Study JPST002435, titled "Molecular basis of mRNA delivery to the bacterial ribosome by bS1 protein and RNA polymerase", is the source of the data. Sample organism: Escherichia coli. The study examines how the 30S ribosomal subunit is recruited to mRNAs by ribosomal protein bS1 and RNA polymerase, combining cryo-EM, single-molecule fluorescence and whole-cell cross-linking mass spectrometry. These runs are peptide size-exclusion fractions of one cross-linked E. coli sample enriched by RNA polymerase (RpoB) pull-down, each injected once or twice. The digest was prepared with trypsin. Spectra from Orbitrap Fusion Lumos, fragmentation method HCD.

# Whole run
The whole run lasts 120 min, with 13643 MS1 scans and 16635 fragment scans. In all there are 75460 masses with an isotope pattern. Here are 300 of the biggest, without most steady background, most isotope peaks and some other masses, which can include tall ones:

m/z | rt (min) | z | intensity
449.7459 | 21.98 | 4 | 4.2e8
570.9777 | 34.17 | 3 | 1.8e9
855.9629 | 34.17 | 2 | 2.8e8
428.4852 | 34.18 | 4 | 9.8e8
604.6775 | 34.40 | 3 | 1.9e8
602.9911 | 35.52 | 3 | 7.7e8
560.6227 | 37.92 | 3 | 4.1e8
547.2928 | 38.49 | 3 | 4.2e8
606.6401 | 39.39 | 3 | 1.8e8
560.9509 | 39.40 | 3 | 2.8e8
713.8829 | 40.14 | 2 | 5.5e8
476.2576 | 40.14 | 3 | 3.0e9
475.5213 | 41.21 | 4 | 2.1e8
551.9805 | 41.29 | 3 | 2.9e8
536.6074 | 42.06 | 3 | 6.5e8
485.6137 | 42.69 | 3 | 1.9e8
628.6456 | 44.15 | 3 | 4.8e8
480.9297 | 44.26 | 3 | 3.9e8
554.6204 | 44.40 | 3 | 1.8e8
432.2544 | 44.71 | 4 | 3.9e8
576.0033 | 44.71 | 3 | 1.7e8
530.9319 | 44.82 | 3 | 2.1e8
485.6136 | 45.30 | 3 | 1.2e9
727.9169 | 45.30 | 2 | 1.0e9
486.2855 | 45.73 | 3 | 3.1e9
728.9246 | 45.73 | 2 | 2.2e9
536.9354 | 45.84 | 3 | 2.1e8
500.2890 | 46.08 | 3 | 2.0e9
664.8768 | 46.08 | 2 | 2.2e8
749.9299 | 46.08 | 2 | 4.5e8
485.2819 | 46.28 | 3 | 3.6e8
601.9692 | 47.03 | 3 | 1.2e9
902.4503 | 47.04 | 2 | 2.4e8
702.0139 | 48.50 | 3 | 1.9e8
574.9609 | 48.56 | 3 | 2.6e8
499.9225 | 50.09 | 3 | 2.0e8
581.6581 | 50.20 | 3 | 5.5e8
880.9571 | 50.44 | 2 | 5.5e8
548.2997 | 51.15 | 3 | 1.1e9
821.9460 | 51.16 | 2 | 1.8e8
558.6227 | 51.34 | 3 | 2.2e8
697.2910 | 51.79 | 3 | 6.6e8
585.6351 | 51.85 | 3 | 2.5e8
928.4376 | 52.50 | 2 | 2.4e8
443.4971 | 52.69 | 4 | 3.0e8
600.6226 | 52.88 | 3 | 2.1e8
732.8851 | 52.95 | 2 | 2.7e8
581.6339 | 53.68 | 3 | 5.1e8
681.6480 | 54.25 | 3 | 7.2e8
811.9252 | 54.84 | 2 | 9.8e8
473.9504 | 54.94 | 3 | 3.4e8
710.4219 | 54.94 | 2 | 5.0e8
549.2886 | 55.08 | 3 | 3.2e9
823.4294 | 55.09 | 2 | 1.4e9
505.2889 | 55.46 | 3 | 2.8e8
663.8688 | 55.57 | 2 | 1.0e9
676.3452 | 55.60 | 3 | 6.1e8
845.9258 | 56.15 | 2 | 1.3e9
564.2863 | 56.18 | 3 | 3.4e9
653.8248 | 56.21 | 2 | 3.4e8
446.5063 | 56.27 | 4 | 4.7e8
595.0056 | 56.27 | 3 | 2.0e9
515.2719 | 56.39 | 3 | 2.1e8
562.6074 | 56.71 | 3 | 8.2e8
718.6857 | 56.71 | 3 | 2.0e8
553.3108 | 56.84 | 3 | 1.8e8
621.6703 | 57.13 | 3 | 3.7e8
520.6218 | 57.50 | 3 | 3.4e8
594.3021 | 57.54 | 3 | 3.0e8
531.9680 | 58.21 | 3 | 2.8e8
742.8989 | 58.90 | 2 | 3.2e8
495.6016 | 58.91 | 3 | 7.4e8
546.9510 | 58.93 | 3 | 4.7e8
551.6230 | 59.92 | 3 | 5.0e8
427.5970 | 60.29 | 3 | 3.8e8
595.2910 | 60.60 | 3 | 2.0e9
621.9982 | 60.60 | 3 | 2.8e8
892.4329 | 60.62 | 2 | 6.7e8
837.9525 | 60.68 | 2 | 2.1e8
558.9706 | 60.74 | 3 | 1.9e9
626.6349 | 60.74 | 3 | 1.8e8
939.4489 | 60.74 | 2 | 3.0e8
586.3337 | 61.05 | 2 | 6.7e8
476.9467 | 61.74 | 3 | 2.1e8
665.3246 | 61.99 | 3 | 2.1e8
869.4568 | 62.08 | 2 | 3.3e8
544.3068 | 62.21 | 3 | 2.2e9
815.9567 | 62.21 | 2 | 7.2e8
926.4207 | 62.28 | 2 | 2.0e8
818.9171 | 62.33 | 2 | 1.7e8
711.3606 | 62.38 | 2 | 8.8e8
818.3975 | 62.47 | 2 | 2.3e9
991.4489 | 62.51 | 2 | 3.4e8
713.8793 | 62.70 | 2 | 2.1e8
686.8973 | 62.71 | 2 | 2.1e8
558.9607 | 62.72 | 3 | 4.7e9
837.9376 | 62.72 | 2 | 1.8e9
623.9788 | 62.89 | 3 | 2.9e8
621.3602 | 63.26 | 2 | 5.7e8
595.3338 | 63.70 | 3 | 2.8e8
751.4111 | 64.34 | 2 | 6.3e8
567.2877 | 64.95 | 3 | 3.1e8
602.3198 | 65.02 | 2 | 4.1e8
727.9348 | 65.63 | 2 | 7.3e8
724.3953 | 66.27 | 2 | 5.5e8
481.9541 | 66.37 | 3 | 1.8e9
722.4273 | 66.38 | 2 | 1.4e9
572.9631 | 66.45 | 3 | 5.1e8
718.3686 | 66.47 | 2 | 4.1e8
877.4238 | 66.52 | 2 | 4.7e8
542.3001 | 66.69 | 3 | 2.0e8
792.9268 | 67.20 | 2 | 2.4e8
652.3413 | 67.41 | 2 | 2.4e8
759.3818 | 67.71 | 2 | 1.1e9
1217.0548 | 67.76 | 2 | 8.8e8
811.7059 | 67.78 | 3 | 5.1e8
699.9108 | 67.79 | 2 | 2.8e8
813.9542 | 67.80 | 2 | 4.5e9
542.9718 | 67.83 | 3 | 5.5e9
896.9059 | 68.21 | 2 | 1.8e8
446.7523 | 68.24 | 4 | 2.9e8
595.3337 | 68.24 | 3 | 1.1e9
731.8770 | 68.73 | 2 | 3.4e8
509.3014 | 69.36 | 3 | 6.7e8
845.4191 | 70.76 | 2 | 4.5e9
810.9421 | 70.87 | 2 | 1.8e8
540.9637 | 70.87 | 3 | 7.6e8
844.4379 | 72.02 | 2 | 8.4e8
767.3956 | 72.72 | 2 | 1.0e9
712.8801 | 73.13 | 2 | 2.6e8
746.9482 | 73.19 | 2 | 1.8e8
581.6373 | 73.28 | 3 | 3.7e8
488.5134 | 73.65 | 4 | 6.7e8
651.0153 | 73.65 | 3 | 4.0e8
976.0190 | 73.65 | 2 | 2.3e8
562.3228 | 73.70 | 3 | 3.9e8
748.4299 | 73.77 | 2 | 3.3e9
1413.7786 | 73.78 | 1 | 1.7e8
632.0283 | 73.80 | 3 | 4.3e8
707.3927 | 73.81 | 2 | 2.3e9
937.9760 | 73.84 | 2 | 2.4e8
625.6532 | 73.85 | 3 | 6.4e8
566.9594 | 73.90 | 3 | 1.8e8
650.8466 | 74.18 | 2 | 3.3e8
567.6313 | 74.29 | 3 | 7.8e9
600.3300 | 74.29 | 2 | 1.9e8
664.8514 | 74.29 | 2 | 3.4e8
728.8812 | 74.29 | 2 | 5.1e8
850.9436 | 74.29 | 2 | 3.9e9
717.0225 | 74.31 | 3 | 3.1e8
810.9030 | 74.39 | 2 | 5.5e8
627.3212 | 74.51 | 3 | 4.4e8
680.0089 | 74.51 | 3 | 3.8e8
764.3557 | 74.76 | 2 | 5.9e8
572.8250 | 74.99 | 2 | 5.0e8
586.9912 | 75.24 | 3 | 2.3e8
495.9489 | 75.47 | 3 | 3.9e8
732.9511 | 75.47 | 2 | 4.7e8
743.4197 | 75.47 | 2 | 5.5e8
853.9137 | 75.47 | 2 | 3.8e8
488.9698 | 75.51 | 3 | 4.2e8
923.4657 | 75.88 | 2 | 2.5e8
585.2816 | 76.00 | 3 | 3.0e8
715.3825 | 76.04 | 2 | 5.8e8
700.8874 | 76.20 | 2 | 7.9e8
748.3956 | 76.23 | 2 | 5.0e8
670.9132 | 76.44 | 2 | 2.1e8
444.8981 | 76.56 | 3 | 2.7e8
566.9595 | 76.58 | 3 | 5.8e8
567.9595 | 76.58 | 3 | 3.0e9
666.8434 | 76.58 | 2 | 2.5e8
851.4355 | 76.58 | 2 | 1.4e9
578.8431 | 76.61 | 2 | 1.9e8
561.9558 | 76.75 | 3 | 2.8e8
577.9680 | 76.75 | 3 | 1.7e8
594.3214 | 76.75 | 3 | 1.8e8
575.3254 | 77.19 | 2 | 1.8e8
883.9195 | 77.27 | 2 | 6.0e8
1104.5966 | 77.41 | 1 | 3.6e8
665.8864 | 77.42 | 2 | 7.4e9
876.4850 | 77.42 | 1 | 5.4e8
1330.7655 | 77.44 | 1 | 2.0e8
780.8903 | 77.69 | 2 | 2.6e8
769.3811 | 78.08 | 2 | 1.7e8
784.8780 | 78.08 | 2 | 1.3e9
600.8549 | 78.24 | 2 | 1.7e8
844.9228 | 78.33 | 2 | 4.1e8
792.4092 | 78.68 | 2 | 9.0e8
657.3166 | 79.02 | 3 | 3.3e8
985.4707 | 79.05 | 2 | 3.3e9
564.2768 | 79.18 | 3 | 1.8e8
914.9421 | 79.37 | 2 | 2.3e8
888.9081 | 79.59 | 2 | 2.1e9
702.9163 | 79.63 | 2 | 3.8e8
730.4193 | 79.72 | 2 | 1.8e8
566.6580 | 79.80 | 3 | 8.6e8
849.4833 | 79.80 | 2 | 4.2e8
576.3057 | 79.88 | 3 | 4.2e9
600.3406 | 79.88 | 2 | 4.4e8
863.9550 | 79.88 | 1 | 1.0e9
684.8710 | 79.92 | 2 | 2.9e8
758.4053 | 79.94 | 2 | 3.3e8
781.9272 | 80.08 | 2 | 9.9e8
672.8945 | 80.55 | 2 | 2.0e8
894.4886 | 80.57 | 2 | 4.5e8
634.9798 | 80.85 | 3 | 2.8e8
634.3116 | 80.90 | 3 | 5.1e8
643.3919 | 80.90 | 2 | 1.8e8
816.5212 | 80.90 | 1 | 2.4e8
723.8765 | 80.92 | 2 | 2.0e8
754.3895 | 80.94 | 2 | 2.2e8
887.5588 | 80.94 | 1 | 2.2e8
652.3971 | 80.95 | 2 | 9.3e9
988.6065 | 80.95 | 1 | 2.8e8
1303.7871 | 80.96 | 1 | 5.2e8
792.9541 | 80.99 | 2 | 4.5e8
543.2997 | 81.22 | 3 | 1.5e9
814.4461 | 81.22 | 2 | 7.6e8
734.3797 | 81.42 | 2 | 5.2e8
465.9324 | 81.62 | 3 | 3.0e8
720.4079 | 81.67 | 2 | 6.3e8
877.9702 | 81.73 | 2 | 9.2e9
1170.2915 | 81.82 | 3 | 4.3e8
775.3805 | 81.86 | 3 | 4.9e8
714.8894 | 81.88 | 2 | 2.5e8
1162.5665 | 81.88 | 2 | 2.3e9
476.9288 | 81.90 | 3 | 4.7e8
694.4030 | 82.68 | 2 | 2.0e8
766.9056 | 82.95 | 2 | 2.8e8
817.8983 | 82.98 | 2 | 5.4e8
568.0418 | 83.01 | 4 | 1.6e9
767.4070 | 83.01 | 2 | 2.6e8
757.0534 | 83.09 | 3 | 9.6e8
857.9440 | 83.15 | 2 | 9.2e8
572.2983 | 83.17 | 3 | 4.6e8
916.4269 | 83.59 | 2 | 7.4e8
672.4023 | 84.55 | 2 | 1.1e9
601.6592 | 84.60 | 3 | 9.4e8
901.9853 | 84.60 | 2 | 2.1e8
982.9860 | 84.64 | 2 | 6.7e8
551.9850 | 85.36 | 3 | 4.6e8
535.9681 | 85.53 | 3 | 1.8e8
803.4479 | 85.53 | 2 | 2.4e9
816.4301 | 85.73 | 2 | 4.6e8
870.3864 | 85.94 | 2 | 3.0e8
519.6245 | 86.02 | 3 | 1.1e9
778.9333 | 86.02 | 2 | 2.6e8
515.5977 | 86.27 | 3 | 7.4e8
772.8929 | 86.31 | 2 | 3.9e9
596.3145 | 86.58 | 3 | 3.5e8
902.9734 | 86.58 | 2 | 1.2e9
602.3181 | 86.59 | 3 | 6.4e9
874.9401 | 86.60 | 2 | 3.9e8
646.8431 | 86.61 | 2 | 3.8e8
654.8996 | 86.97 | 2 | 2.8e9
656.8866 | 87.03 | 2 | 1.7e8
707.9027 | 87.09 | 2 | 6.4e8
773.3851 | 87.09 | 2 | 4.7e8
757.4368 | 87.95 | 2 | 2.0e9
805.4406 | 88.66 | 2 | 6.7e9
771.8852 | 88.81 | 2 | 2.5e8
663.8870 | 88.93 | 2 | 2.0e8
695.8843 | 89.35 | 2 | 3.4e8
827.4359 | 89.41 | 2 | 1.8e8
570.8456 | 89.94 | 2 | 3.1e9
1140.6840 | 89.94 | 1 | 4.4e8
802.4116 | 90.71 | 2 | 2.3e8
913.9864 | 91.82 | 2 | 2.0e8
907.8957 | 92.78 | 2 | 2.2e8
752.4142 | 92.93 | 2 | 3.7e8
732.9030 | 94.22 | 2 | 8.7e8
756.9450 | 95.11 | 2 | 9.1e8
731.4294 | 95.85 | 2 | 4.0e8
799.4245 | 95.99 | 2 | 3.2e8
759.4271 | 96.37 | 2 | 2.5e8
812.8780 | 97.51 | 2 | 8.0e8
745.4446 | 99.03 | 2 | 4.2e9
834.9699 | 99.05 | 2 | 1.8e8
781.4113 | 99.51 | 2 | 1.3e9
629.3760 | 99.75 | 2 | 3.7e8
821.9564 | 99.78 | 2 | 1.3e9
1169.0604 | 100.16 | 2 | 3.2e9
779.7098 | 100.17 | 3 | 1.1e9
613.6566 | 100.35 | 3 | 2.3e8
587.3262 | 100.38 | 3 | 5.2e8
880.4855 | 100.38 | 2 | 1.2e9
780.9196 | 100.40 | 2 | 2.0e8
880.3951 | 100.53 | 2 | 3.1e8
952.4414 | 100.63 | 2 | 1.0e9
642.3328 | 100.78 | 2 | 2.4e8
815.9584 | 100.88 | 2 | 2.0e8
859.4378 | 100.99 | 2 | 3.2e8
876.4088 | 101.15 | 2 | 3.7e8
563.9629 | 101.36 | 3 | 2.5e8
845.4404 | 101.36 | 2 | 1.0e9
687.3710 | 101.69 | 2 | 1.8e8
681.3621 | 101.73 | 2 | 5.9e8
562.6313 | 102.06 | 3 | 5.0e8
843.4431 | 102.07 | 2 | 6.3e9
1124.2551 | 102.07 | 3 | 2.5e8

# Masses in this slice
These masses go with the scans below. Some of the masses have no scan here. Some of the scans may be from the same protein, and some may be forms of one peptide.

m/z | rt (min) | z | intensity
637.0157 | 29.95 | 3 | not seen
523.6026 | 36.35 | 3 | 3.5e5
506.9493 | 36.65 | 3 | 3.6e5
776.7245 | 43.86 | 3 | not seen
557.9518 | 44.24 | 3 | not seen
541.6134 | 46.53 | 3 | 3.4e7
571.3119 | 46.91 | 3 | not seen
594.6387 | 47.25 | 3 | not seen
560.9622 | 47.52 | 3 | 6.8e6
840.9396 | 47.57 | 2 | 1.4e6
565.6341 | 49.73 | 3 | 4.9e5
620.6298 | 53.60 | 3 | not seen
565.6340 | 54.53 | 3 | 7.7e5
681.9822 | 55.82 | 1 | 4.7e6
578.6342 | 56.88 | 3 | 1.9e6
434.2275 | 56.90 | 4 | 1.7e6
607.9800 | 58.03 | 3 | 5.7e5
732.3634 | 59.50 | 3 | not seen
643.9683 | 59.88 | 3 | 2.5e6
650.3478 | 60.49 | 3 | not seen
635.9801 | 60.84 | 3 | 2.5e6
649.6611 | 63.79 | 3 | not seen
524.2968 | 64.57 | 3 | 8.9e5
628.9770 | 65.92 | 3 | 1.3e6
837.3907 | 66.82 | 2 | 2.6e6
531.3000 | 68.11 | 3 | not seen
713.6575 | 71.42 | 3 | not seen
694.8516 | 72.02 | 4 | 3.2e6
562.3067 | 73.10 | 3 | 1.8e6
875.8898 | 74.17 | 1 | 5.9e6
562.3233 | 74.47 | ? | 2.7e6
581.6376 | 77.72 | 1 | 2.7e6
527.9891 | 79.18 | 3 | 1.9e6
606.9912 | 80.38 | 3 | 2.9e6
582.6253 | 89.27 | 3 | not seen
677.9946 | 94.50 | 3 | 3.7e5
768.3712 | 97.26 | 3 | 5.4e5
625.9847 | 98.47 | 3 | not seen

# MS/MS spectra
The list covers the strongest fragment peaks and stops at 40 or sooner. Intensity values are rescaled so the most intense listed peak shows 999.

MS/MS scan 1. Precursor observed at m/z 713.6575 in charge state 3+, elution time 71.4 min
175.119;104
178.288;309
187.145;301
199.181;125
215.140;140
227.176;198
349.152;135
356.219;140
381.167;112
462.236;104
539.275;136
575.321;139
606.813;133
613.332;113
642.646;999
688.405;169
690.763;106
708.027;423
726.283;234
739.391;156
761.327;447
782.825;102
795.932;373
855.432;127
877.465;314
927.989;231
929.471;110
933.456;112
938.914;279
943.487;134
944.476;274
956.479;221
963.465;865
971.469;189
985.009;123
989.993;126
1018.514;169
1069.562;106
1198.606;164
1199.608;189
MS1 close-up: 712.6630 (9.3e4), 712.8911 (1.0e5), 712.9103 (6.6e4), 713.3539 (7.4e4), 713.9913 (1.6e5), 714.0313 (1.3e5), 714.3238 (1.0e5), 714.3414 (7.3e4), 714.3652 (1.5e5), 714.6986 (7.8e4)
Peak labels: y1 +R (175.119), y6 (761.327), y6^2 (381.167), y11^2 (690.763), y12^2 +A (726.283), y13^2 +I (782.825), b3 +GYQ (349.152), b4 +L (462.236), b5 +L (575.321), b6 +I (688.405)
Interpretation: GYQLLIAC(+57.02)SEDQPDNEMR
Assignment confidence: 90%
Close rivals: none found
Protein: Catabolite repressor/activator (cra, P0ACP3)

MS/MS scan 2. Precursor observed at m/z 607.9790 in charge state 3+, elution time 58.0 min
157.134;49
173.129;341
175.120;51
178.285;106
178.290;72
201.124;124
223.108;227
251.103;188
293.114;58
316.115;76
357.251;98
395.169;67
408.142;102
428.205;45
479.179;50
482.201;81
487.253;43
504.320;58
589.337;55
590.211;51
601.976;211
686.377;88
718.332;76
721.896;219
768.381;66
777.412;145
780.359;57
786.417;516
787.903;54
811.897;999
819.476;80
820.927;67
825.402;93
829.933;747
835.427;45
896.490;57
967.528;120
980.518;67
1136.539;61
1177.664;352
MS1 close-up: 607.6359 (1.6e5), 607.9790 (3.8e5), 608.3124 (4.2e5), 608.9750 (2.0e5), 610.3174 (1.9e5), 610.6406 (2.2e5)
Peak labels: y3 +PLK (357.251), y4 +F (504.320), y7 +TYQ (896.490), y8 +A (967.528), y10 +PI (1177.664), y10^2 (589.337), y12^2 +GH (686.377), y13^2 +A (721.896), y14^2 +E (786.417), y15^2 +S (829.933), b2 +YS (251.103), b8^2 (428.205), y14-H2O^2 (777.412), y15-H2O^2 (820.927), a2 (223.108), precursor-H2O^3 (601.976), int. EAGH (395.169)
Interpretation: YSEAGHPIATYQFPLK
Assignment confidence: 99%
Close rivals: none found
Protein: Evolved beta-galactosidase subunit alpha (ebgA, P06864)

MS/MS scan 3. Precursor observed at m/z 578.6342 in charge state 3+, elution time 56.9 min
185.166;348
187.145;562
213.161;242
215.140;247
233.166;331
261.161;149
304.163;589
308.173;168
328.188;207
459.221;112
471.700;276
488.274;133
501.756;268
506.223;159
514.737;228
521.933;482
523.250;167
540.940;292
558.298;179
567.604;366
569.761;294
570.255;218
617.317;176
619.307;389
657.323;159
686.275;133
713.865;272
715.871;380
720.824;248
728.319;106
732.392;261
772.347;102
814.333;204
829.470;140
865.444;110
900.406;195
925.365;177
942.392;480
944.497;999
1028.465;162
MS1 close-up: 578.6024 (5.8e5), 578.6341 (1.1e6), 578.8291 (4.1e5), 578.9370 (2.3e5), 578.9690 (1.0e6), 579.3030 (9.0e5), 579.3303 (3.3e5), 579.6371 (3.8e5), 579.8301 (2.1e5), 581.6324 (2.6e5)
Peak labels: y2 +ER (304.163), y4 +SD (506.223), y5 +I (619.307), y6 +I (732.392), y11^2 (657.323), y12^2 +L (713.865), y13^3 +H (521.933), y14^3 +G (540.940), b3 +IGH (308.173), b8 (865.444), b9^2 +H (501.756), b10^2 +I (558.298), b13^2 +ISD (715.871)
Interpretation: IGHLDEVTHIISDER
Assignment confidence: 99%
Close rivals: none found
Protein: L-fucose operon activator (fucR, P0ACK8)

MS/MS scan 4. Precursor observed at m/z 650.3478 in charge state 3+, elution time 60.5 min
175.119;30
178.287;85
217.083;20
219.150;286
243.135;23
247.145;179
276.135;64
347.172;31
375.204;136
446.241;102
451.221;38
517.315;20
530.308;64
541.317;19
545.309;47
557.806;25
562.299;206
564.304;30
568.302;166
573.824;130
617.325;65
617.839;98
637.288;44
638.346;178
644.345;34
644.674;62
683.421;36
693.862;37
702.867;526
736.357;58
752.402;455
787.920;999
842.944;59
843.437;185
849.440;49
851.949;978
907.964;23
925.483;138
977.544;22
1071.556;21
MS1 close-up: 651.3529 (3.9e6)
Peak labels: y1 +R (175.119), y6 (683.421), y9^2 +GYR (530.308), y10^2 +S (573.824), y11^2 +E (638.346), y12^2 +E (702.867), y13^2 +V (752.402), y14^2 +A (787.920), y15^2 +Q (851.949), y15^3 (568.302), y16^2 +F (925.483), y16^3 (617.325), b2 +VF (247.145), b3 +Q (375.204), b4 +A (446.241), b5 +V (545.309), y12-H2O^2 (693.862), y15-H2O^2 (842.944), b15-H2O^2 (843.437), a2 (219.150), a5 (517.315), precursor-H2O^3 (644.345), precursor-NH3^3 (644.674), int. ES (217.083), int. FQ (276.135), int. FQA (347.172)
Interpretation: VFQAVEESGYRPNLLAR
Assignment confidence: 99%
Close rivals: none found
Protein: HTH-type transcriptional regulator AscG (ascG, P24242)

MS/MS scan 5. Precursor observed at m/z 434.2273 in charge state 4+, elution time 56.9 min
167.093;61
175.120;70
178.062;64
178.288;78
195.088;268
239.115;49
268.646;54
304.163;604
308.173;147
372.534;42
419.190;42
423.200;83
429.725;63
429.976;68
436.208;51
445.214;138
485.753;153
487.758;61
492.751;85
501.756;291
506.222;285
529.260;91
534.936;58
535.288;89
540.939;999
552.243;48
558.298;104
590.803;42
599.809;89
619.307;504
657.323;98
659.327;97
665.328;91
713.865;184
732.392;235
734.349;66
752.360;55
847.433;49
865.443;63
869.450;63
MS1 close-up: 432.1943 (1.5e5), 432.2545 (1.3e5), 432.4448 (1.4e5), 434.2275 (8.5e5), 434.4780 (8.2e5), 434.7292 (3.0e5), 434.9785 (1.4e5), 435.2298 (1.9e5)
The same neutral mass as scan 3, at another charge and at about the same time. Recurring here: scan 3's b10^2, y2, y4, y5, y6, y11^2, y12^2 and y14^3.
Peak labels: y1 +R (175.120), y2 +E (304.163), y3 +D (419.190), y4 +S (506.222), y5 +I (619.307), y6 +I (732.392), y7 +H (869.450), y8^2 +T (485.753), y9^2 +V (535.288), y10^2 +E (599.809), y11^2 +D (657.323), y12^2 +L (713.865), y14^3 +GH (540.939), b3 +IGH (308.173), b5^2 +LD (268.646), b6 +E (665.328), b8 +VT (865.443), b9^2 +H (501.756), b10^2 +I (558.298), b10^3 (372.534), y10-H2O^2 (590.803), b8-H2O (847.433), b9-H2O^2 (492.751), precursor-H2O^4 (429.725), precursor-NH3^4 (429.976), int. GH-CO (167.093), int. GH (195.088), int. TH (239.115), int. GHLD (423.200)
Interpretation: IGHLDEVTHIISDER
Assignment confidence: 99%
Close rivals: none found
Protein: L-fucose operon activator (fucR, P0ACK8)

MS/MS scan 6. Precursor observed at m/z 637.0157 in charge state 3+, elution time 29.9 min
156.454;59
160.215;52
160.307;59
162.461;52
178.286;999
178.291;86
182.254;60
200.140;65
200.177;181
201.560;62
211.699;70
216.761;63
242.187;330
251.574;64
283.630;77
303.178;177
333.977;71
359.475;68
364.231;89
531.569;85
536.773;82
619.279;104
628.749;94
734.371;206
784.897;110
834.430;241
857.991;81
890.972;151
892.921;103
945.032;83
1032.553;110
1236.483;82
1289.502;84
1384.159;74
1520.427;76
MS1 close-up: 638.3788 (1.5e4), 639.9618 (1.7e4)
Peak labels: y2 +QR (303.178), y14^2 (734.371), y15^2 +T (784.897), y16^2 +V (834.430), y17^2 +L (890.972), b2 +KL (242.187)
Interpretation: KLVTPGIRPQGSEAGDQR
Assignment confidence: 90%
Close rivals: none found
Protein: Orotidine 5'-phosphate decarboxylase (pyrF, P08244)

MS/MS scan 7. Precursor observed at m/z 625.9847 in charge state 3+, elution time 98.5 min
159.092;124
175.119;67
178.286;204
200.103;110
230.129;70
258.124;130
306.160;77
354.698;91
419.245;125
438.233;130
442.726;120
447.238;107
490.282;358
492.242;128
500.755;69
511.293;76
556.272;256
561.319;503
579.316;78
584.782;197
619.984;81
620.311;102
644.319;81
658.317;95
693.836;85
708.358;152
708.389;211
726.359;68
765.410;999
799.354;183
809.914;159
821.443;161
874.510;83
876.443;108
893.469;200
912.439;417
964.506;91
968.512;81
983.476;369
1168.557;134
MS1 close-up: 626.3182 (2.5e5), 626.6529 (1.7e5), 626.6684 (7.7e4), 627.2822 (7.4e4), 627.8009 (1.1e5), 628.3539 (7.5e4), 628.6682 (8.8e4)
Peak labels: y1 +R (175.119), y2 +M (306.160), y3 +L (419.245), y4 +A (490.282), y5 +A (561.319), y6 +F (708.389), y6^2 (354.698), y7 +G (765.410), y8 +Q (893.469), y8^2 (447.238), y9 +A (964.506), y15^2 (809.914), b2 +AW (258.124), b7 (799.354), b8 +L (912.439), b9 +A (983.476), b9^2 (492.242), b10^2 +Q (556.272), b11 +G (1168.557), b11^2 (584.782), b12^2 +F (658.317), b13^2 +A (693.836), y8-NH3 (876.443), a2 (230.129), precursor-H2O^3 (619.984), precursor-NH3^3 (620.311), int. AQ (200.103), imm. W (159.092)
Interpretation: AWAFHDALAQGFAALMR
Assignment confidence: 99%
Close rivals: none found
Protein: Carbamoyltransferase HypF (hypF, P30131)
Probably co-isolated: ISYISTGGGAFLEFVEGK, charge 3, m/z 625.66; its peaks: y5 (579.316), y6 (708.358), y7 (821.443), y8 (968.512)

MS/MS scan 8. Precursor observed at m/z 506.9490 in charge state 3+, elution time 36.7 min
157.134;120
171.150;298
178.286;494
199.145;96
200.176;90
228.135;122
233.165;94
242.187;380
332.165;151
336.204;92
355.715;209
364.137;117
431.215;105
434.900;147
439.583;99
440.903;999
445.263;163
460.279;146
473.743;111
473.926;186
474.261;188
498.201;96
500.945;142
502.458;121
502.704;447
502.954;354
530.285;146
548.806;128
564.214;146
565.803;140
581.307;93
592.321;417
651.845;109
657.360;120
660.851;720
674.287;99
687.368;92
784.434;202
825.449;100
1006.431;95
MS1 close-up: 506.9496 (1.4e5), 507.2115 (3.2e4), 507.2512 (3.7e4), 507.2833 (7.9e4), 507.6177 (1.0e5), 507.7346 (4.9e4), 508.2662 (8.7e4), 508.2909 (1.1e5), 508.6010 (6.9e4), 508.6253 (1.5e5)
Peak labels: y4 (460.279), y6^2 +HL (355.715), y7 +D (825.449), y10^2 +SAI (548.806), y11^2 +S (592.321), y12^2 +H (660.851), y12^3 (440.903), y13^3 +V (473.926), b2 +VV (199.145), b3 +H (336.204), b6 +SSA (581.307), b9^2 +IDH (473.743), b10^2 +L (530.285), b11^2 +A (565.803), y12-H2O^2 (651.845), a2 (171.150), precursor-H2O^3 (500.945), y13^3 iso1 (474.261)
Interpretation: VVHSSAIDHLAIEK
Assignment confidence: 99%
Close rivals: none found
Protein: Evolved beta-galactosidase subunit alpha (ebgA, P06864)

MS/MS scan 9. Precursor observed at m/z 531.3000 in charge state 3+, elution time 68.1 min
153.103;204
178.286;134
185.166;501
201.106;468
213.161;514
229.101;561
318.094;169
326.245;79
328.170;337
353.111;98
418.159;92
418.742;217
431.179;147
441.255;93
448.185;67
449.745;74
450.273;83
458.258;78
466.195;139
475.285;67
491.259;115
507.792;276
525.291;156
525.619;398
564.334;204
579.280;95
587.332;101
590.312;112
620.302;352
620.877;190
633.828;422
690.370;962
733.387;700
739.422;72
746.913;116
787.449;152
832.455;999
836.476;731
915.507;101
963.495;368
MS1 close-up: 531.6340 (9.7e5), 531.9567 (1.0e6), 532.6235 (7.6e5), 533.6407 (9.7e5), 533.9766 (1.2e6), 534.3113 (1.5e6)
Peak labels: y6 (739.422), y7 +P (836.476), y7^2 (418.742), y8^2 +L (475.285), y10^2 +DD (590.312), y11^2 +S (633.828), y12^2 +L (690.370), y13^2 +L (746.913), b2 +VL (213.161), b3 +L (326.245), a2 (185.166), precursor-NH3^3 (525.619), int. SDD (318.094), int. LSDD (431.179)
Interpretation: VLLSDDLPSNIHLR
Assignment confidence: 99%
Close rivals: none found
Protein: Glutathione import ATP-binding protein GsiA (gsiA, Q8X6W1)

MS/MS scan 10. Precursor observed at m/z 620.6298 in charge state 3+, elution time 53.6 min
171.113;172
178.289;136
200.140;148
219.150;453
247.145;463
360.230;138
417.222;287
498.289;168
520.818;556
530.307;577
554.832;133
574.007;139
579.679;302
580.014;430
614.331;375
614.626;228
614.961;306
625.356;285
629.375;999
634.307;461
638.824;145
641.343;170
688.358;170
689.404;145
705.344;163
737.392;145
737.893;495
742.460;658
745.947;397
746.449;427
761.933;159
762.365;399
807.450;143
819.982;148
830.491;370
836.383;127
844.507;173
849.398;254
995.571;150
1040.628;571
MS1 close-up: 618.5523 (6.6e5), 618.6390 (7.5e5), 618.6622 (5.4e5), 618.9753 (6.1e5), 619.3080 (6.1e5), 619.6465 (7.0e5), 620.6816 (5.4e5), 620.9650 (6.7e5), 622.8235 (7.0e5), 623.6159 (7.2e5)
Peak labels: y6 (634.307), y7 +A (705.344), y8 +G (762.365), y9 +S (849.398), b2 +VA (171.113), y17-H2O^2 (836.383), precursor-H2O^3 (614.626), precursor-H2O^3 iso1 (614.961)
Interpretation: VAMLSYSTGTSGAGSDVEK
Assignment confidence: 90%
Close rivals: none found
Protein: Phosphate acetyltransferase (pta, P0A9M8)

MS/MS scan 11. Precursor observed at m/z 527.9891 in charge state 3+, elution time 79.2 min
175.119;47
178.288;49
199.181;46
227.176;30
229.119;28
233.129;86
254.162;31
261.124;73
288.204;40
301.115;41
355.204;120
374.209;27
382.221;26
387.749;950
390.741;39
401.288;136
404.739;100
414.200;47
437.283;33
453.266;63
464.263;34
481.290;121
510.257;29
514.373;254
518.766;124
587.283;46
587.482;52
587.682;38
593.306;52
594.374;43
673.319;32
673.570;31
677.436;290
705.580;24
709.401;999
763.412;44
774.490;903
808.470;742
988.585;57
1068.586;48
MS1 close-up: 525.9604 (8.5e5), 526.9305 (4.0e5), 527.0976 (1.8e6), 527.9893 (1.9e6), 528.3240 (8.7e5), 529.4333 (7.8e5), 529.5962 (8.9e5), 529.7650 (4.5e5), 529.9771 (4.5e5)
Peak labels: nothing assigned
Interpretation: no peptide assigned

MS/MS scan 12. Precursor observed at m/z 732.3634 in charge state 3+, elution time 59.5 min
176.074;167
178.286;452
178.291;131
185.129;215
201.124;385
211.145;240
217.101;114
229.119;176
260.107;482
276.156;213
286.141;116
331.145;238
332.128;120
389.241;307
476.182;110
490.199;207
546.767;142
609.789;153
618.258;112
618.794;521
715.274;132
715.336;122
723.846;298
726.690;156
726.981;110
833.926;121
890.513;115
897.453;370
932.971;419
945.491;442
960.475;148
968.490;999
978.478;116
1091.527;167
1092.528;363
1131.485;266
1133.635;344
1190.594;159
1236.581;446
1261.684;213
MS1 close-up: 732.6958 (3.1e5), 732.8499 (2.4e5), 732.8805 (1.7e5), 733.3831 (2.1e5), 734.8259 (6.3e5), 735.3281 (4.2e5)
Peak labels: y10 (1091.527), y11 +V (1190.594), y17^2 (897.453), y18^2 +A (932.971), y19^2 +A (968.490), b2 +MQ (260.107), b3 +A (331.145), precursor-NH3^3 (726.690)
Interpretation: MQAAGAQAYLVNTGWN(+0.98)GTGKR
Assignment confidence: 55%
Close rivals: MQAAGAQAYLVN(+0.98)TGWNGTGKR [20%]
Protein: Phosphoenolpyruvate carboxykinase (ATP) (pckA, Q8X733), if the peptide is right

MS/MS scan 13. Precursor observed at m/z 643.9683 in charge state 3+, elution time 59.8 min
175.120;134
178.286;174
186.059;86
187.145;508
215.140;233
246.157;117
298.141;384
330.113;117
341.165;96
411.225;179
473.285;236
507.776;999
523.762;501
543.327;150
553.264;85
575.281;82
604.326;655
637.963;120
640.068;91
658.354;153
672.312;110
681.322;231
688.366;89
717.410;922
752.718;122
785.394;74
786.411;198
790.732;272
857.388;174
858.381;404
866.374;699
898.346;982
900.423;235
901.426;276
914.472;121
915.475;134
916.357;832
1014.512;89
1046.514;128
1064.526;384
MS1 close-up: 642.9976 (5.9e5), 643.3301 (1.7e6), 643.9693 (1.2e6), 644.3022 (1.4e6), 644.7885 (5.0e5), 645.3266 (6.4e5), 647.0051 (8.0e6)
Peak labels: nothing assigned
Interpretation: not identified

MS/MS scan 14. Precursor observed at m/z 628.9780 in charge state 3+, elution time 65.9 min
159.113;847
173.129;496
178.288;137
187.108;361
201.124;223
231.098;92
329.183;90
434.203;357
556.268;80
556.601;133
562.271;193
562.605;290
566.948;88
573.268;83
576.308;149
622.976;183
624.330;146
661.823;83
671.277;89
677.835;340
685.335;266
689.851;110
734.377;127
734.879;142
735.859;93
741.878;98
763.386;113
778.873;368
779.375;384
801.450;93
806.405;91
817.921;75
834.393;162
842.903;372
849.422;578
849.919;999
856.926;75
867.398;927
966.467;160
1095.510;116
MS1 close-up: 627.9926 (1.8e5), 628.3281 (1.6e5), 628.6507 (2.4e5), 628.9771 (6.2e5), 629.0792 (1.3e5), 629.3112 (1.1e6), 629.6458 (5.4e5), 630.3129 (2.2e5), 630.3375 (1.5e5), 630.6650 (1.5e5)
Peak labels: y5 (671.277), y7 +PV (867.398), y7^2 (434.203), y8 +V (966.467), y9 +E (1095.510), y11^2 +NL (661.823), y13^2 +SF (778.873), y14^2 +Q (842.903), y14^3 (562.271), b2 +SL (201.124), b3 +Q (329.183), y14-NH3^2 (834.393), a2 (173.129), precursor-H2O^3 (622.976), y14^3 iso1 (562.605), y13^2 iso1 (779.375)
Interpretation: SLQSFNLEVPVDDHER
Assignment confidence: 90%
Close rivals: none found
Protein: Phosphate acetyltransferase (pta, P0A9M8)

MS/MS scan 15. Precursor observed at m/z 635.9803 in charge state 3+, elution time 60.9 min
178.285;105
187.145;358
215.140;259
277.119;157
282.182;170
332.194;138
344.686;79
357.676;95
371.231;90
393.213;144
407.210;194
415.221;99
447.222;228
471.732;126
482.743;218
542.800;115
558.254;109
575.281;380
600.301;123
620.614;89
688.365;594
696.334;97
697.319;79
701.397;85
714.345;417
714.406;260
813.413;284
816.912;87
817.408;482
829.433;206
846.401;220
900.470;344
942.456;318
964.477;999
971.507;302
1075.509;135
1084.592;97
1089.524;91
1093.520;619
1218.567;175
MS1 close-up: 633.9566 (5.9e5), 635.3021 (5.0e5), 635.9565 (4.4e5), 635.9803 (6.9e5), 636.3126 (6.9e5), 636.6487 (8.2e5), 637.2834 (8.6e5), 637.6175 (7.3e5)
Peak labels: y3 +GQK (332.194), y4 +D (447.222), y5 +Q (575.281), y6 +I (688.365), y6^2 (344.686), y7 +E (817.408), y8 +F (964.477), y8^2 (482.743), y9 +E (1093.520), y15^2 (846.401), b2 +TL (215.140), b4 +AE (415.221), b6 +GQ (600.301), b7 +N (714.345), b8 +V (813.413), b9 +E (942.456), b10 +F (1089.524), b11 +E (1218.567), y5-NH3 (558.254), y9-H2O (1075.509), b7-H2O (696.334), b7-NH3 (697.319), a2 (187.145), int. EF (277.119)
Interpretation: TLAEGQNVEFEIQDGQK
Assignment confidence: 99%
Close rivals: none found
Protein: Cold shock-like protein CspC (cspC, P0A9Y8)

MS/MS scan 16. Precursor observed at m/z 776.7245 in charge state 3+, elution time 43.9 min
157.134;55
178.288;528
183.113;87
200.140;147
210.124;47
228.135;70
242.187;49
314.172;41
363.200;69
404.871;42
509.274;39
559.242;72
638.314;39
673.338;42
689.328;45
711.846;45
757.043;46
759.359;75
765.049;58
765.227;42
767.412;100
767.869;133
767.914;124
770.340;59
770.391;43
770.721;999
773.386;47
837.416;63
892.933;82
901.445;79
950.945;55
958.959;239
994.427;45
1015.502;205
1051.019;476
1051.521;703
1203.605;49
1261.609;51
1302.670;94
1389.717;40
Peak labels: y4 (559.242), y6 +SI (759.359), y10 (1261.609), y12^2 +QR (773.386), y13^2 +Q (837.416), y14^2 +Q (901.445), y15^2 +D (958.959), y16^2 +L (1015.502), y17^2 +A (1051.019), b2 +QV (228.135), y14-NH3^2 (892.933), b2-H2O (210.124), b5-H2O (509.274), b6-NH3 (638.314), b12-NH3 (1389.717), a2 (200.140), precursor-H2O^3 (770.721), y17^2 iso1 (1051.521)
Interpretation: QVALDQQQRPIEYSISHC(+57.02)R
Assignment confidence: 99%
Close rivals: none found
Protein: HTH-type transcriptional regulator GgaR (ggaR, P0ACM7)

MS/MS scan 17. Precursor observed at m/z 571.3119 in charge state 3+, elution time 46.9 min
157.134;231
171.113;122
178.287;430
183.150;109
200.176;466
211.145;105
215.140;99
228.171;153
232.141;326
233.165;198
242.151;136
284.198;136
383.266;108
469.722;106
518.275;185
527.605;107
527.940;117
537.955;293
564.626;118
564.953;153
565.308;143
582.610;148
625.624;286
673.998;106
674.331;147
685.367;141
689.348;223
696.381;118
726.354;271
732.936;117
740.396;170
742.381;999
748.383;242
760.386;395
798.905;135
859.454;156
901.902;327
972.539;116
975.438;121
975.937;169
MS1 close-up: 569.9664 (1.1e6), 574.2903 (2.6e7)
Peak labels: nothing assigned
Interpretation: unassigned

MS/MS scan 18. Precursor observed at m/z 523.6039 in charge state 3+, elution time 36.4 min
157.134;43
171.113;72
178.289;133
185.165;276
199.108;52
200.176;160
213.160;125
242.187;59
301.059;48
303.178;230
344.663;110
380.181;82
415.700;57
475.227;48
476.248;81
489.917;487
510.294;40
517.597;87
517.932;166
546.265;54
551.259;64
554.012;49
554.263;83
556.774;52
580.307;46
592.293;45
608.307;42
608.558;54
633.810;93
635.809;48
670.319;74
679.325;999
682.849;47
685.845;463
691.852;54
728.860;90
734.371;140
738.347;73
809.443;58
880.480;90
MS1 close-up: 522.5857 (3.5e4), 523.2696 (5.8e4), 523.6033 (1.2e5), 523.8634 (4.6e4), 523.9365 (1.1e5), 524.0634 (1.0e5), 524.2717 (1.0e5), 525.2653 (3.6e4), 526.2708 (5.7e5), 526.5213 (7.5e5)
Peak labels: y2 +QR (303.178), y4 +GD (475.227), y5 +A (546.265), y13^2 (685.845), y14^2 +P (734.371), y14^3 (489.917), b2 +TP (199.108), b13^2 (633.810), a2 (171.113), precursor-H2O^3 (517.597)
Interpretation: TPGIRPQGSEAGDQR
Assignment confidence: 60%
Close rivals: none found
Protein: Orotidine 5'-phosphate decarboxylase (pyrF, P08244), if the peptide is right

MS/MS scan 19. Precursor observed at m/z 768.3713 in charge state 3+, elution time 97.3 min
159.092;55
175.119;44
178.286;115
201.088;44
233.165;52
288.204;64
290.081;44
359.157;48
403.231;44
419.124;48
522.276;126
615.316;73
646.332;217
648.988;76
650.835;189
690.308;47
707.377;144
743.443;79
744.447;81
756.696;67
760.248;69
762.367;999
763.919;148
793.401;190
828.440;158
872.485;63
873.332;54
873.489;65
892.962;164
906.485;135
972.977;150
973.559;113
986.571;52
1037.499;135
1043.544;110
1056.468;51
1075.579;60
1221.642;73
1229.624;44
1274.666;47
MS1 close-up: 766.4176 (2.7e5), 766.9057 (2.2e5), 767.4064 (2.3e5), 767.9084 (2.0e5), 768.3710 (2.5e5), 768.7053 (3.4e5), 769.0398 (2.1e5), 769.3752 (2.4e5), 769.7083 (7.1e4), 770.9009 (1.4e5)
Peak labels: y1 +R (175.119), y5 (646.332), y6 +F (793.401), y7 +L (906.485), y8 +H (1043.544), y8^2 (522.276), y9 +W (1229.624), y9^2 (615.316), y10^2 +A (650.835), y11^2 +L (707.377), y12^2 +L (763.919), y13^2 +E (828.440), y14^2 +E (892.962), y15^2 +C(+57.02) (972.977), y15^3 (648.988), y16^2 +E (1037.499), b3 +QTE (359.157), b6-NH3 (760.248), b7-NH3 (873.332), b9-H2O (1056.468), b11-H2O^2 (690.308), precursor-H2O^3 (762.367), int. EC(+57.02) (290.081), int. EC(+57.02)E (419.124), imm. W (159.092)
Interpretation: QTEC(+57.02)EELLAWHLFPWSTR
Assignment confidence: 99%
Close rivals: none found
Protein: Tat proofreading chaperone DmsD (dmsD, P69854)

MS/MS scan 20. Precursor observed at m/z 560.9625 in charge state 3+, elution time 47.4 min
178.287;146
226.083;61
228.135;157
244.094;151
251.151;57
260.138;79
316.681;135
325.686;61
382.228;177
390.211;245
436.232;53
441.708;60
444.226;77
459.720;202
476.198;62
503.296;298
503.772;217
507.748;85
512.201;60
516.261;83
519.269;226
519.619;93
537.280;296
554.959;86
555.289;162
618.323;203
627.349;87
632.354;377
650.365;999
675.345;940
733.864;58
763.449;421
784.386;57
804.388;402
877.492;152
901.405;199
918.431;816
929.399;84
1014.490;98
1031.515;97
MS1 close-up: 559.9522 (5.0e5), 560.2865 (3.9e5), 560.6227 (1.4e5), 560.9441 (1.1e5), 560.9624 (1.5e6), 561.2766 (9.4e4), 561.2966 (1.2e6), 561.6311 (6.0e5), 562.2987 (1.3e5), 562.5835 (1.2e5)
Peak labels: y3 +NTR (390.211), y4 +I (503.296), y5 +D (618.323), y6 +G (675.345), y7 +E (804.388), y8 +N (918.431), y8^2 (459.720), y9 +I (1031.515), y9^2 (516.261), b2 +HL (251.151), b4 +NA (436.232), b5 +T (537.280), b6 +I (650.365), b6^2 (325.686), b7 +I (763.449), b7^2 (382.228), b8 +N (877.492), b9^2 +E (503.772), y8-NH3 (901.405), y9-NH3 (1014.490), y9-NH3^2 (507.748), b5-H2O (519.269), b5-H2O^2 (260.138), b6-H2O (632.354), b6-H2O^2 (316.681), precursor-H2O^3 (554.959), precursor-NH3^3 (555.289), int. NE-H2O (226.083), int. LN (228.135), int. NE (244.094)
Interpretation: HLNATIINEGDINTR
Assignment confidence: 99%
Close rivals: none found
Protein: Phosphate acetyltransferase (pta, P0A9M8)

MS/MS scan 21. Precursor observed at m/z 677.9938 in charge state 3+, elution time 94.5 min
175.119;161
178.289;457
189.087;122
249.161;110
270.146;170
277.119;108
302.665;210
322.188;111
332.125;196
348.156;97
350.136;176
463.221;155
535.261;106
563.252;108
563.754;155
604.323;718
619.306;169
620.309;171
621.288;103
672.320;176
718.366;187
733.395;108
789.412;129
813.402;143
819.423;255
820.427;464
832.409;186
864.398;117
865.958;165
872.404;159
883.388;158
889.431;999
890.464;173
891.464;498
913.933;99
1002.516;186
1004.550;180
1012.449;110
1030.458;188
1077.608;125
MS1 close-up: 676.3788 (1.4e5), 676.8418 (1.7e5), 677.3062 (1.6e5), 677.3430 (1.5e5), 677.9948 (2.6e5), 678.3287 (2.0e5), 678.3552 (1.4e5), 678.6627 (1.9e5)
Peak labels: y1 +R (175.119), y2 +F (322.188), y5 +PNA (604.323), y5^2 (302.665), y6 +N (718.366), y7 +N (832.409), y8 +G (889.431), y9 +I (1002.516), b2 +TS (189.087), b8 (883.388), b9 +F (1030.458), y8-NH3 (872.404), y15-NH3^2 (864.398), y16-NH3^2 (913.933), b3-H2O (270.146), b9-H2O (1012.449), precursor-NH3^3 (672.320), int. EF (277.119)
Interpretation: TSVSTFMEFIGNNPNAFR
Assignment confidence: 99%
Close rivals: none found
Protein: HTH-type transcriptional repressor FabR (fabR, Q7A964)

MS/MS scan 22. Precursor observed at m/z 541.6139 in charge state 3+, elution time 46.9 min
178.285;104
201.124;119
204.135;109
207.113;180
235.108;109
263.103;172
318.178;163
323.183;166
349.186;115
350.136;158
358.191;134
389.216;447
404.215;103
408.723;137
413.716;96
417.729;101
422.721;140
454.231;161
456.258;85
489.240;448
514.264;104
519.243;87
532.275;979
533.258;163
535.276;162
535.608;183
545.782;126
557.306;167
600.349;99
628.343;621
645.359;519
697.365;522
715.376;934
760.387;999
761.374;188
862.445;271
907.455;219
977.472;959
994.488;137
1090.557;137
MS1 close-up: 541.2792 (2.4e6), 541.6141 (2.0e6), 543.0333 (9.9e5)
Peak labels: nothing assigned
Interpretation: no peptide assigned

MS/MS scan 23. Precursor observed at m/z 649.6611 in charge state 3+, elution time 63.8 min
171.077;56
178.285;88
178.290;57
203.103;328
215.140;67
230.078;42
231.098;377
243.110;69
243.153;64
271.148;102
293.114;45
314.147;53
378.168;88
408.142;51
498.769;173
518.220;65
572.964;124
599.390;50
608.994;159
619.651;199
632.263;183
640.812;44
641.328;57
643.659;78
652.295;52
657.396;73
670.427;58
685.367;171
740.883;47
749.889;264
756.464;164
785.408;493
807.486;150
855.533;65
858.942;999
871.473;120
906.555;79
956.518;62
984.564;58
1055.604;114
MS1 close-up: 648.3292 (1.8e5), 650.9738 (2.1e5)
Peak labels: y5 (599.390), y6 +A (670.427), y7 +H (807.486), y8 +V (906.555), y12^2 (685.367), y13^2 +E (749.889), y14^2 +A (785.408), y15^2 +F (858.942), y15^3 (572.964), b2 +SE(+14.02) (231.098), b3 +F (378.168), y13-H2O^2 (740.883), a2 (203.103), precursor-H2O^3 (643.659), int. ND (230.078)
Interpretation: SE(+14.02)FAENDAYVHATPLIR
Assignment confidence: 90%
Close rivals: none found
Protein: Dihydrolipoyllysine-residue acetyltransferase component of pyruvate dehydrogenase complex (aceF, P06959)

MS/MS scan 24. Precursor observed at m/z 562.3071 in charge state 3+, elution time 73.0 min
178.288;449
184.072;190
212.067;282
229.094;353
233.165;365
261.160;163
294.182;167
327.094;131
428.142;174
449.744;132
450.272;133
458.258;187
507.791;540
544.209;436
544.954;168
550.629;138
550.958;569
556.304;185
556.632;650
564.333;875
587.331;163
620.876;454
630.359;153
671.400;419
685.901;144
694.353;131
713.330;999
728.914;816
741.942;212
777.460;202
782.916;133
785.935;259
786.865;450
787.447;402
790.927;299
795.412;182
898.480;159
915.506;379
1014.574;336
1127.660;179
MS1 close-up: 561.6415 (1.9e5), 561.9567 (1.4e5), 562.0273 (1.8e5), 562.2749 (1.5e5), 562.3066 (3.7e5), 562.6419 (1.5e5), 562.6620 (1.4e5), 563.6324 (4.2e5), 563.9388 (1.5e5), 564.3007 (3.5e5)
Peak labels: nothing assigned
Interpretation: no reliable match

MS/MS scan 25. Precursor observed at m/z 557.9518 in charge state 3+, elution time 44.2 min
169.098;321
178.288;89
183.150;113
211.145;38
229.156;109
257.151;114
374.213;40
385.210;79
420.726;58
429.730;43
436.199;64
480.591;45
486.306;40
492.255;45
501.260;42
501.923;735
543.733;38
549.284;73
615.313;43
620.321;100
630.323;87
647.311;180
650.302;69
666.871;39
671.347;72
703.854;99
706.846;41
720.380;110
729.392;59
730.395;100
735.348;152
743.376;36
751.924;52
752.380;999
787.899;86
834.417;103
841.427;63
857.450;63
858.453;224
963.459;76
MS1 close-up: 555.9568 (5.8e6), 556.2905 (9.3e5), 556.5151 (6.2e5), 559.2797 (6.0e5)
Peak labels: y3 +M(+15.99)NR (436.199), y4 +I (549.284), y5 +A (620.321), y6 +D (735.348), y7 +V (834.417), y8 +E (963.459), y11^2 +SDK (647.311), y12^2 +I (703.854), y13^2 +P (752.380), y13^3 (501.923), y14^2 +A (787.899), b2 +PA (169.098), y6-CH4SO (671.347), y11-CH4SO^2 (615.313), y13-CH4SO^2 (720.380), y13-H2O^2 (743.376), int. PI-CO (183.150), int. PI (211.145)
Interpretation: PAPISDKEVDAIM(+15.99)NR
Assignment confidence: 99%
Close rivals: none found
Protein: Transcription termination/antitermination protein NusG (nusG, P0AFG1)

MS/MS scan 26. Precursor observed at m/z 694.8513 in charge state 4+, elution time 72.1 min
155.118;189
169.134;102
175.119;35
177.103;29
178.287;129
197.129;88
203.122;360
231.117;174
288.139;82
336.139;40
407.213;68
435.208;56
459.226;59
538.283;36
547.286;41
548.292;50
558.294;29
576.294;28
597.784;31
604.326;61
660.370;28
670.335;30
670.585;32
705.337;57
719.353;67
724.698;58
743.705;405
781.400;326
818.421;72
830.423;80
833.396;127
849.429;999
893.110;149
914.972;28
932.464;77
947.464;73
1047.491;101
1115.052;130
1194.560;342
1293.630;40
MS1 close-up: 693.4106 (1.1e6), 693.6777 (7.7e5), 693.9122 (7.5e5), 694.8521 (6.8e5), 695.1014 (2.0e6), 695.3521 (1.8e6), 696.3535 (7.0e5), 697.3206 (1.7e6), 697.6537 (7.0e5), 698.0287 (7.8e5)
Peak labels: y1 +R (175.119), y5 (604.326), y6 +D (719.353), y7 +V (818.421), y8 +E (947.464), y9^2 +K (538.283), y20^3 (724.698), y21^2 +G (1115.052), y21^3 (743.705), y22^3 +I (781.400), y23^3 +F (830.423), y24^3 +G (849.429), y25^3 +M (893.110), b2 +VM (231.117), b3 +G (288.139), b4 +F (435.208), b5 +I (548.292), a2 (203.122), a4 (407.213), int. MGF (336.139)
Interpretation: VMGFIGGTSDRPAPISDKEVDAIMNR
Assignment confidence: 90%
Close rivals: none found
Protein: Transcription termination/antitermination protein NusG (nusG, P0AFG1)

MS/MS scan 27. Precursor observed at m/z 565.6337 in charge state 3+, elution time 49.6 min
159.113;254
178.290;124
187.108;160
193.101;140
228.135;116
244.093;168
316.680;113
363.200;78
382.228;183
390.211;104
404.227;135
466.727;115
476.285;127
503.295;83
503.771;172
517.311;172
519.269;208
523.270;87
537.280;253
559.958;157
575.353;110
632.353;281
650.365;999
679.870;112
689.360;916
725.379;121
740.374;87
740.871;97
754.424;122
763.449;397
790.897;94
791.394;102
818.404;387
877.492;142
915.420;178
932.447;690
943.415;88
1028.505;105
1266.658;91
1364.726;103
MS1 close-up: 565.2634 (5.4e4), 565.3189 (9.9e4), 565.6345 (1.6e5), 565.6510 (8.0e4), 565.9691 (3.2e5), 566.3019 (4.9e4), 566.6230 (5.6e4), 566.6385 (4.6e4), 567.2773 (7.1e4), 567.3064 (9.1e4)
Relative to scan 20, the neutral mass is about 14.01 Da heavier. Recurring here: scan 20's b5, b6, b7, b7^2, b8, b9^2, y3 and y4. Shifted by that mass, divided by the ion's charge: scan 20's y6 to 689.360, y7 to 818.404, y8 to 932.447, y8^2 to 466.727, y9^2 to 523.270.
Peak labels: y3 +NTR (390.211), y4 +I (503.295), y6 +GD(+14.02) (689.360), y7 +E (818.404), y8 +N (932.447), y8^2 (466.727), y9^2 +I (523.270), b5 (537.280), b6 +I (650.365), b7 +I (763.449), b7^2 (382.228), b8 +N (877.492), b9^2 +E (503.771), y8-NH3 (915.420), y9-NH3 (1028.505), b5-H2O (519.269), b6-H2O (632.353), b6-H2O^2 (316.680), precursor-NH3^3 (559.958), int. LN (228.135), int. NE (244.093)
Interpretation: HLNATIINEGD(+14.02)INTR
Assignment confidence: 65%
Close rivals: HLNATIINEGDINTR(+14.02) [25%]
Protein: Phosphate acetyltransferase (pta, P0A9M8)

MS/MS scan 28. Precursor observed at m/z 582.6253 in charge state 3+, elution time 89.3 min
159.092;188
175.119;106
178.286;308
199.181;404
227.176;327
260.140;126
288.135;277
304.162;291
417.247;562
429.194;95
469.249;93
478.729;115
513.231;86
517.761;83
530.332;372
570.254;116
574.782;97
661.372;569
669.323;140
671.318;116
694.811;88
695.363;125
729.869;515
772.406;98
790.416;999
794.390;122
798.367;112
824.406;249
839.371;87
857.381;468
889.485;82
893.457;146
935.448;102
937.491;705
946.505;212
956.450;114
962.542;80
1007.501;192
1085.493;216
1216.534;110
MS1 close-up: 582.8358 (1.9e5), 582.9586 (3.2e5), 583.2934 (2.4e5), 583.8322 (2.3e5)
Peak labels: y1 +R (175.119), y2 +E (304.162), y3 +L (417.247), y4 +L (530.332), y5 +M (661.372), y6 +E (790.416), y7 +V (889.485), y8 +G (946.505), y14^2 (729.869), b2 +WT (288.135), b7 (671.318), b9 +EG (857.381), b10 +V (956.450), b11 +E (1085.493), b12 +M (1216.534), y6-H2O (772.406), b9-H2O (839.371), a2 (260.140), int. LL-CO (199.181), int. LL (227.176), int. PASGAE (513.231), imm. W (159.092)
Interpretation: WTPASGAEGVEMLLER
Assignment confidence: 98%
Close rivals: none found
Protein: HTH-type transcriptional regulator AscG (ascG, P24242)

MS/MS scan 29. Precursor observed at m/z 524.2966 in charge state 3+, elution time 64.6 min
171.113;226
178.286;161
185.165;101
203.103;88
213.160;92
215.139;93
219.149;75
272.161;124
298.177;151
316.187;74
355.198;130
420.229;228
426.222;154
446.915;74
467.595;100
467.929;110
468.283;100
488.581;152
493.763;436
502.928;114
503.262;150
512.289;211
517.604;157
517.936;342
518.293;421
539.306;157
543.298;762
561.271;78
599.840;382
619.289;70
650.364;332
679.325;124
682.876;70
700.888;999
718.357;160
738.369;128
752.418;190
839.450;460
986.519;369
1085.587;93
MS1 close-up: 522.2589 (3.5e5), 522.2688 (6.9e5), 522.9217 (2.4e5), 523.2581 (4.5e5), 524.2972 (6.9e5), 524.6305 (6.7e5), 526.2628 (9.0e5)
Peak labels: y3 +HNR (426.222), y4 +I (539.306), y7 +GGV (752.418), y8 +S (839.450), y8^2 (420.229), y9 +F (986.519), y9^2 (493.763), y10 +V (1085.587), y10^2 (543.298), y11^2 +L (599.840), y12^2 +T (650.364), y13^2 +T (700.888), y13^3 (467.595), b2 +GI (171.113), b3 +T (272.161), b4-H2O (355.198), b5-H2O (468.283), precursor-H2O^3 (518.293), int. LV-CO (185.165), int. TT (203.103), int. LV (213.160), int. IT (215.139), int. ITT-H2O (298.177), int. ITT (316.187), y13^3 iso1 (467.929)
Interpretation: GITTLVFSGGVIHNR
Assignment confidence: 99%
Close rivals: none found
Protein: Carbamoyltransferase HypF (hypF, P30131)

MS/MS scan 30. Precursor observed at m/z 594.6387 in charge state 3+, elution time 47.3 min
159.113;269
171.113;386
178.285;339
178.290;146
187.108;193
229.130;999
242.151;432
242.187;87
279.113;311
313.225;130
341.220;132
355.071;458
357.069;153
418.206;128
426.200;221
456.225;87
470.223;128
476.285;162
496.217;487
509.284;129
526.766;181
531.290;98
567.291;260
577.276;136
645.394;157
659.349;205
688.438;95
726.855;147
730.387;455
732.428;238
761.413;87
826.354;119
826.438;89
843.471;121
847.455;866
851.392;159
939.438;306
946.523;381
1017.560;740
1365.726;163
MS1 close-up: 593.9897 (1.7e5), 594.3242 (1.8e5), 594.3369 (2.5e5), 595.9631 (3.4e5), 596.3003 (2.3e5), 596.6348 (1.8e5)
Peak labels: y3 +NER (418.206), y4 +L (531.290), y5 +Q (659.349), y6 +A (730.387), y7 +I (843.471), y13^2 (761.413), b7 (826.354), b8 +L (939.438), b8^2 (470.223), b9^2 +I (526.766), y7-NH3 (826.438)
Interpretation: MEQAHTQLIAQLNER
Assignment confidence: 99%
Close rivals: none found
Protein: HTH-type transcriptional regulator GgaR (ggaR, P0ACM7)

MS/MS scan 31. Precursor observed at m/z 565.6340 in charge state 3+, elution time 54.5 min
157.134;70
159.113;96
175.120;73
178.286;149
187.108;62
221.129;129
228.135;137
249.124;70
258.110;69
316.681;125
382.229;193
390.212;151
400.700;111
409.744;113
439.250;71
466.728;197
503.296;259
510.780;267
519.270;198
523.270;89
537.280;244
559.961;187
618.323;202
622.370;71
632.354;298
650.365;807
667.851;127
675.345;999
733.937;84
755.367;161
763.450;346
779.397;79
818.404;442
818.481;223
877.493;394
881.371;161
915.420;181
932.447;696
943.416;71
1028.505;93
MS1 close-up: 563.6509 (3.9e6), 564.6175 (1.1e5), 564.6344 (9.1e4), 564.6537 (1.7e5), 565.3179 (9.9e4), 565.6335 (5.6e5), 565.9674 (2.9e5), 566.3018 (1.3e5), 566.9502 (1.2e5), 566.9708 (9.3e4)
Compared with scan 20, this peptide measures about 14.01 Da heavier. Recurring here: that scan's b6, b7, b7^2, b8, y3, y4, y5 and y6. Moved by the same mass, divided by the ion's charge: scan 20's b9^2 to 510.780, y7 to 818.404, y8 to 932.447, y8^2 to 466.728, y9^2 to 523.270.
Peak labels: y1 +R (175.120), y3 +NT (390.212), y4 +I (503.296), y5 +D (618.323), y6 +G (675.345), y7 +E(+14.02) (818.404), y8 +N (932.447), y8^2 (466.728), y9^2 +I (523.270), b5 (537.280), b6 +I (650.365), b7 +I (763.450), b7^2 (382.229), b8 +N (877.493), b8^2 (439.250), b9^2 +E(+14.02) (510.780), y7-H2O^2 (400.700), y8-NH3 (915.420), y9-NH3 (1028.505), b5-H2O (519.270), b6-H2O (632.354), b6-H2O^2 (316.681), a6 (622.370), precursor-NH3^3 (559.961), int. LN (228.135), int. NE(+14.02) (258.110)
Interpretation: HLNATIINE(+14.02)GDINTR
Assignment confidence: 90%
Close rivals: none found
Protein: Phosphate acetyltransferase (pta, P0A9M8)

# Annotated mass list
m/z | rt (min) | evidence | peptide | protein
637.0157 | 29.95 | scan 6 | KLVTPGIRPQGSEAGDQR | pyrF
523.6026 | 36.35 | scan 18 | TPGIRPQGSEAGDQR (uncertain) | pyrF, if the peptide is right
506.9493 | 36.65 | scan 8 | VVHSSAIDHLAIEK | ebgA
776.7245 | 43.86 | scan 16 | QVALDQQQRPIEYSISHC(+57.02)R | ggaR
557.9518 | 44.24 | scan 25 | PAPISDKEVDAIM(+15.99)NR | nusG
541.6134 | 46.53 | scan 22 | unlabelled | -
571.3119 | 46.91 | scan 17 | unlabelled | -
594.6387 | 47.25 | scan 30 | MEQAHTQLIAQLNER | ggaR
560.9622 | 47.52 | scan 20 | HLNATIINEGDINTR | pta
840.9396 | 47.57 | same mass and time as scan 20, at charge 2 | HLNATIINEGDINTR | pta
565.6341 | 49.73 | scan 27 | HLNATIINEGD(+14.02)INTR (site uncertain) | pta
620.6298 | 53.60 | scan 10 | VAMLSYSTGTSGAGSDVEK | pta
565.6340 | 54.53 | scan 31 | HLNATIINE(+14.02)GDINTR | pta
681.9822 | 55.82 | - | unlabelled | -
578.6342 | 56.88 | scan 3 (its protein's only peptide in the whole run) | IGHLDEVTHIISDER | fucR (rests on one peptide)
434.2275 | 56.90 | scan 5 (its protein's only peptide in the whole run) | IGHLDEVTHIISDER | fucR (rests on one peptide)
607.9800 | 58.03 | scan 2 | YSEAGHPIATYQFPLK | ebgA
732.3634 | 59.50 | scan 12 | MQAAGAQAYLVNTGWN(+0.98)GTGKR (uncertain) | pckA, if the peptide is right
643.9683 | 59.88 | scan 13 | unlabelled | -
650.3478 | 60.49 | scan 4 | VFQAVEESGYRPNLLAR | ascG
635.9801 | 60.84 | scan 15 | TLAEGQNVEFEIQDGQK | cspC
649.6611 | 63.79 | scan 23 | SE(+14.02)FAENDAYVHATPLIR | aceF
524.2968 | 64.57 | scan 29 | GITTLVFSGGVIHNR | hypF
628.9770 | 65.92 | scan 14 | SLQSFNLEVPVDDHER | pta
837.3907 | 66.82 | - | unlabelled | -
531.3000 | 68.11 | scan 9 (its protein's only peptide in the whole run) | VLLSDDLPSNIHLR | gsiA (rests on one peptide)
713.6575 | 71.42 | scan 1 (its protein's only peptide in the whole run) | GYQLLIAC(+57.02)SEDQPDNEMR | cra (rests on one peptide)
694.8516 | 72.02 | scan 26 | VMGFIGGTSDRPAPISDKEVDAIMNR | nusG
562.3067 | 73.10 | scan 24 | unlabelled | -
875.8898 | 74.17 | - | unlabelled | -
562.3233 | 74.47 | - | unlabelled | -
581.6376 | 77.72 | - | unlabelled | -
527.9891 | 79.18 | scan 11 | unlabelled | -
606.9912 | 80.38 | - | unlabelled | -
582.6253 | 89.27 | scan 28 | WTPASGAEGVEMLLER | ascG
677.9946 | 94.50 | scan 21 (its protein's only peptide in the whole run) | TSVSTFMEFIGNNPNAFR | fabR (rests on one peptide)
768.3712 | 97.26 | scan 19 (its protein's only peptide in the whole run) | QTEC(+57.02)EELLAWHLFPWSTR | dmsD (rests on one peptide)
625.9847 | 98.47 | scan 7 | AWAFHDALAQGFAALMR | hypF

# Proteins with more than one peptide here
- Scans 2 and 8: 2 peptides of Evolved beta-galactosidase subunit alpha (ebgA, P06864). These scans cover residues 257-270 and 685-700 of its 1030 residues.
- Scans 4 and 28: 2 peptides of HTH-type transcriptional regulator AscG (ascG, P24242). These scans cover residues 36-52 and 222-237 of its 336 residues.
- Scans 7 and 29: 2 peptides of Carbamoyltransferase HypF (hypF, P30131). These scans cover residues 665-681 and 688-702 of its 750 residues.
- Scans 10, 14, 20, 27 and 31: 3 peptides of Phosphate acetyltransferase (pta, P0A9M8). These scans cover residues 238-252, 342-357 and 586-604 of its 714 residues.
- Scans 16 and 30: 2 peptides of HTH-type transcriptional regulator GgaR (ggaR, P0ACM7). These scans cover residues 1-15 and 220-238 of its 248 residues.
- Scans 25 and 26: 2 peptides of Transcription termination/antitermination protein NusG (nusG, P0AFG1). These scans cover residues 89-114 of its 181 residues.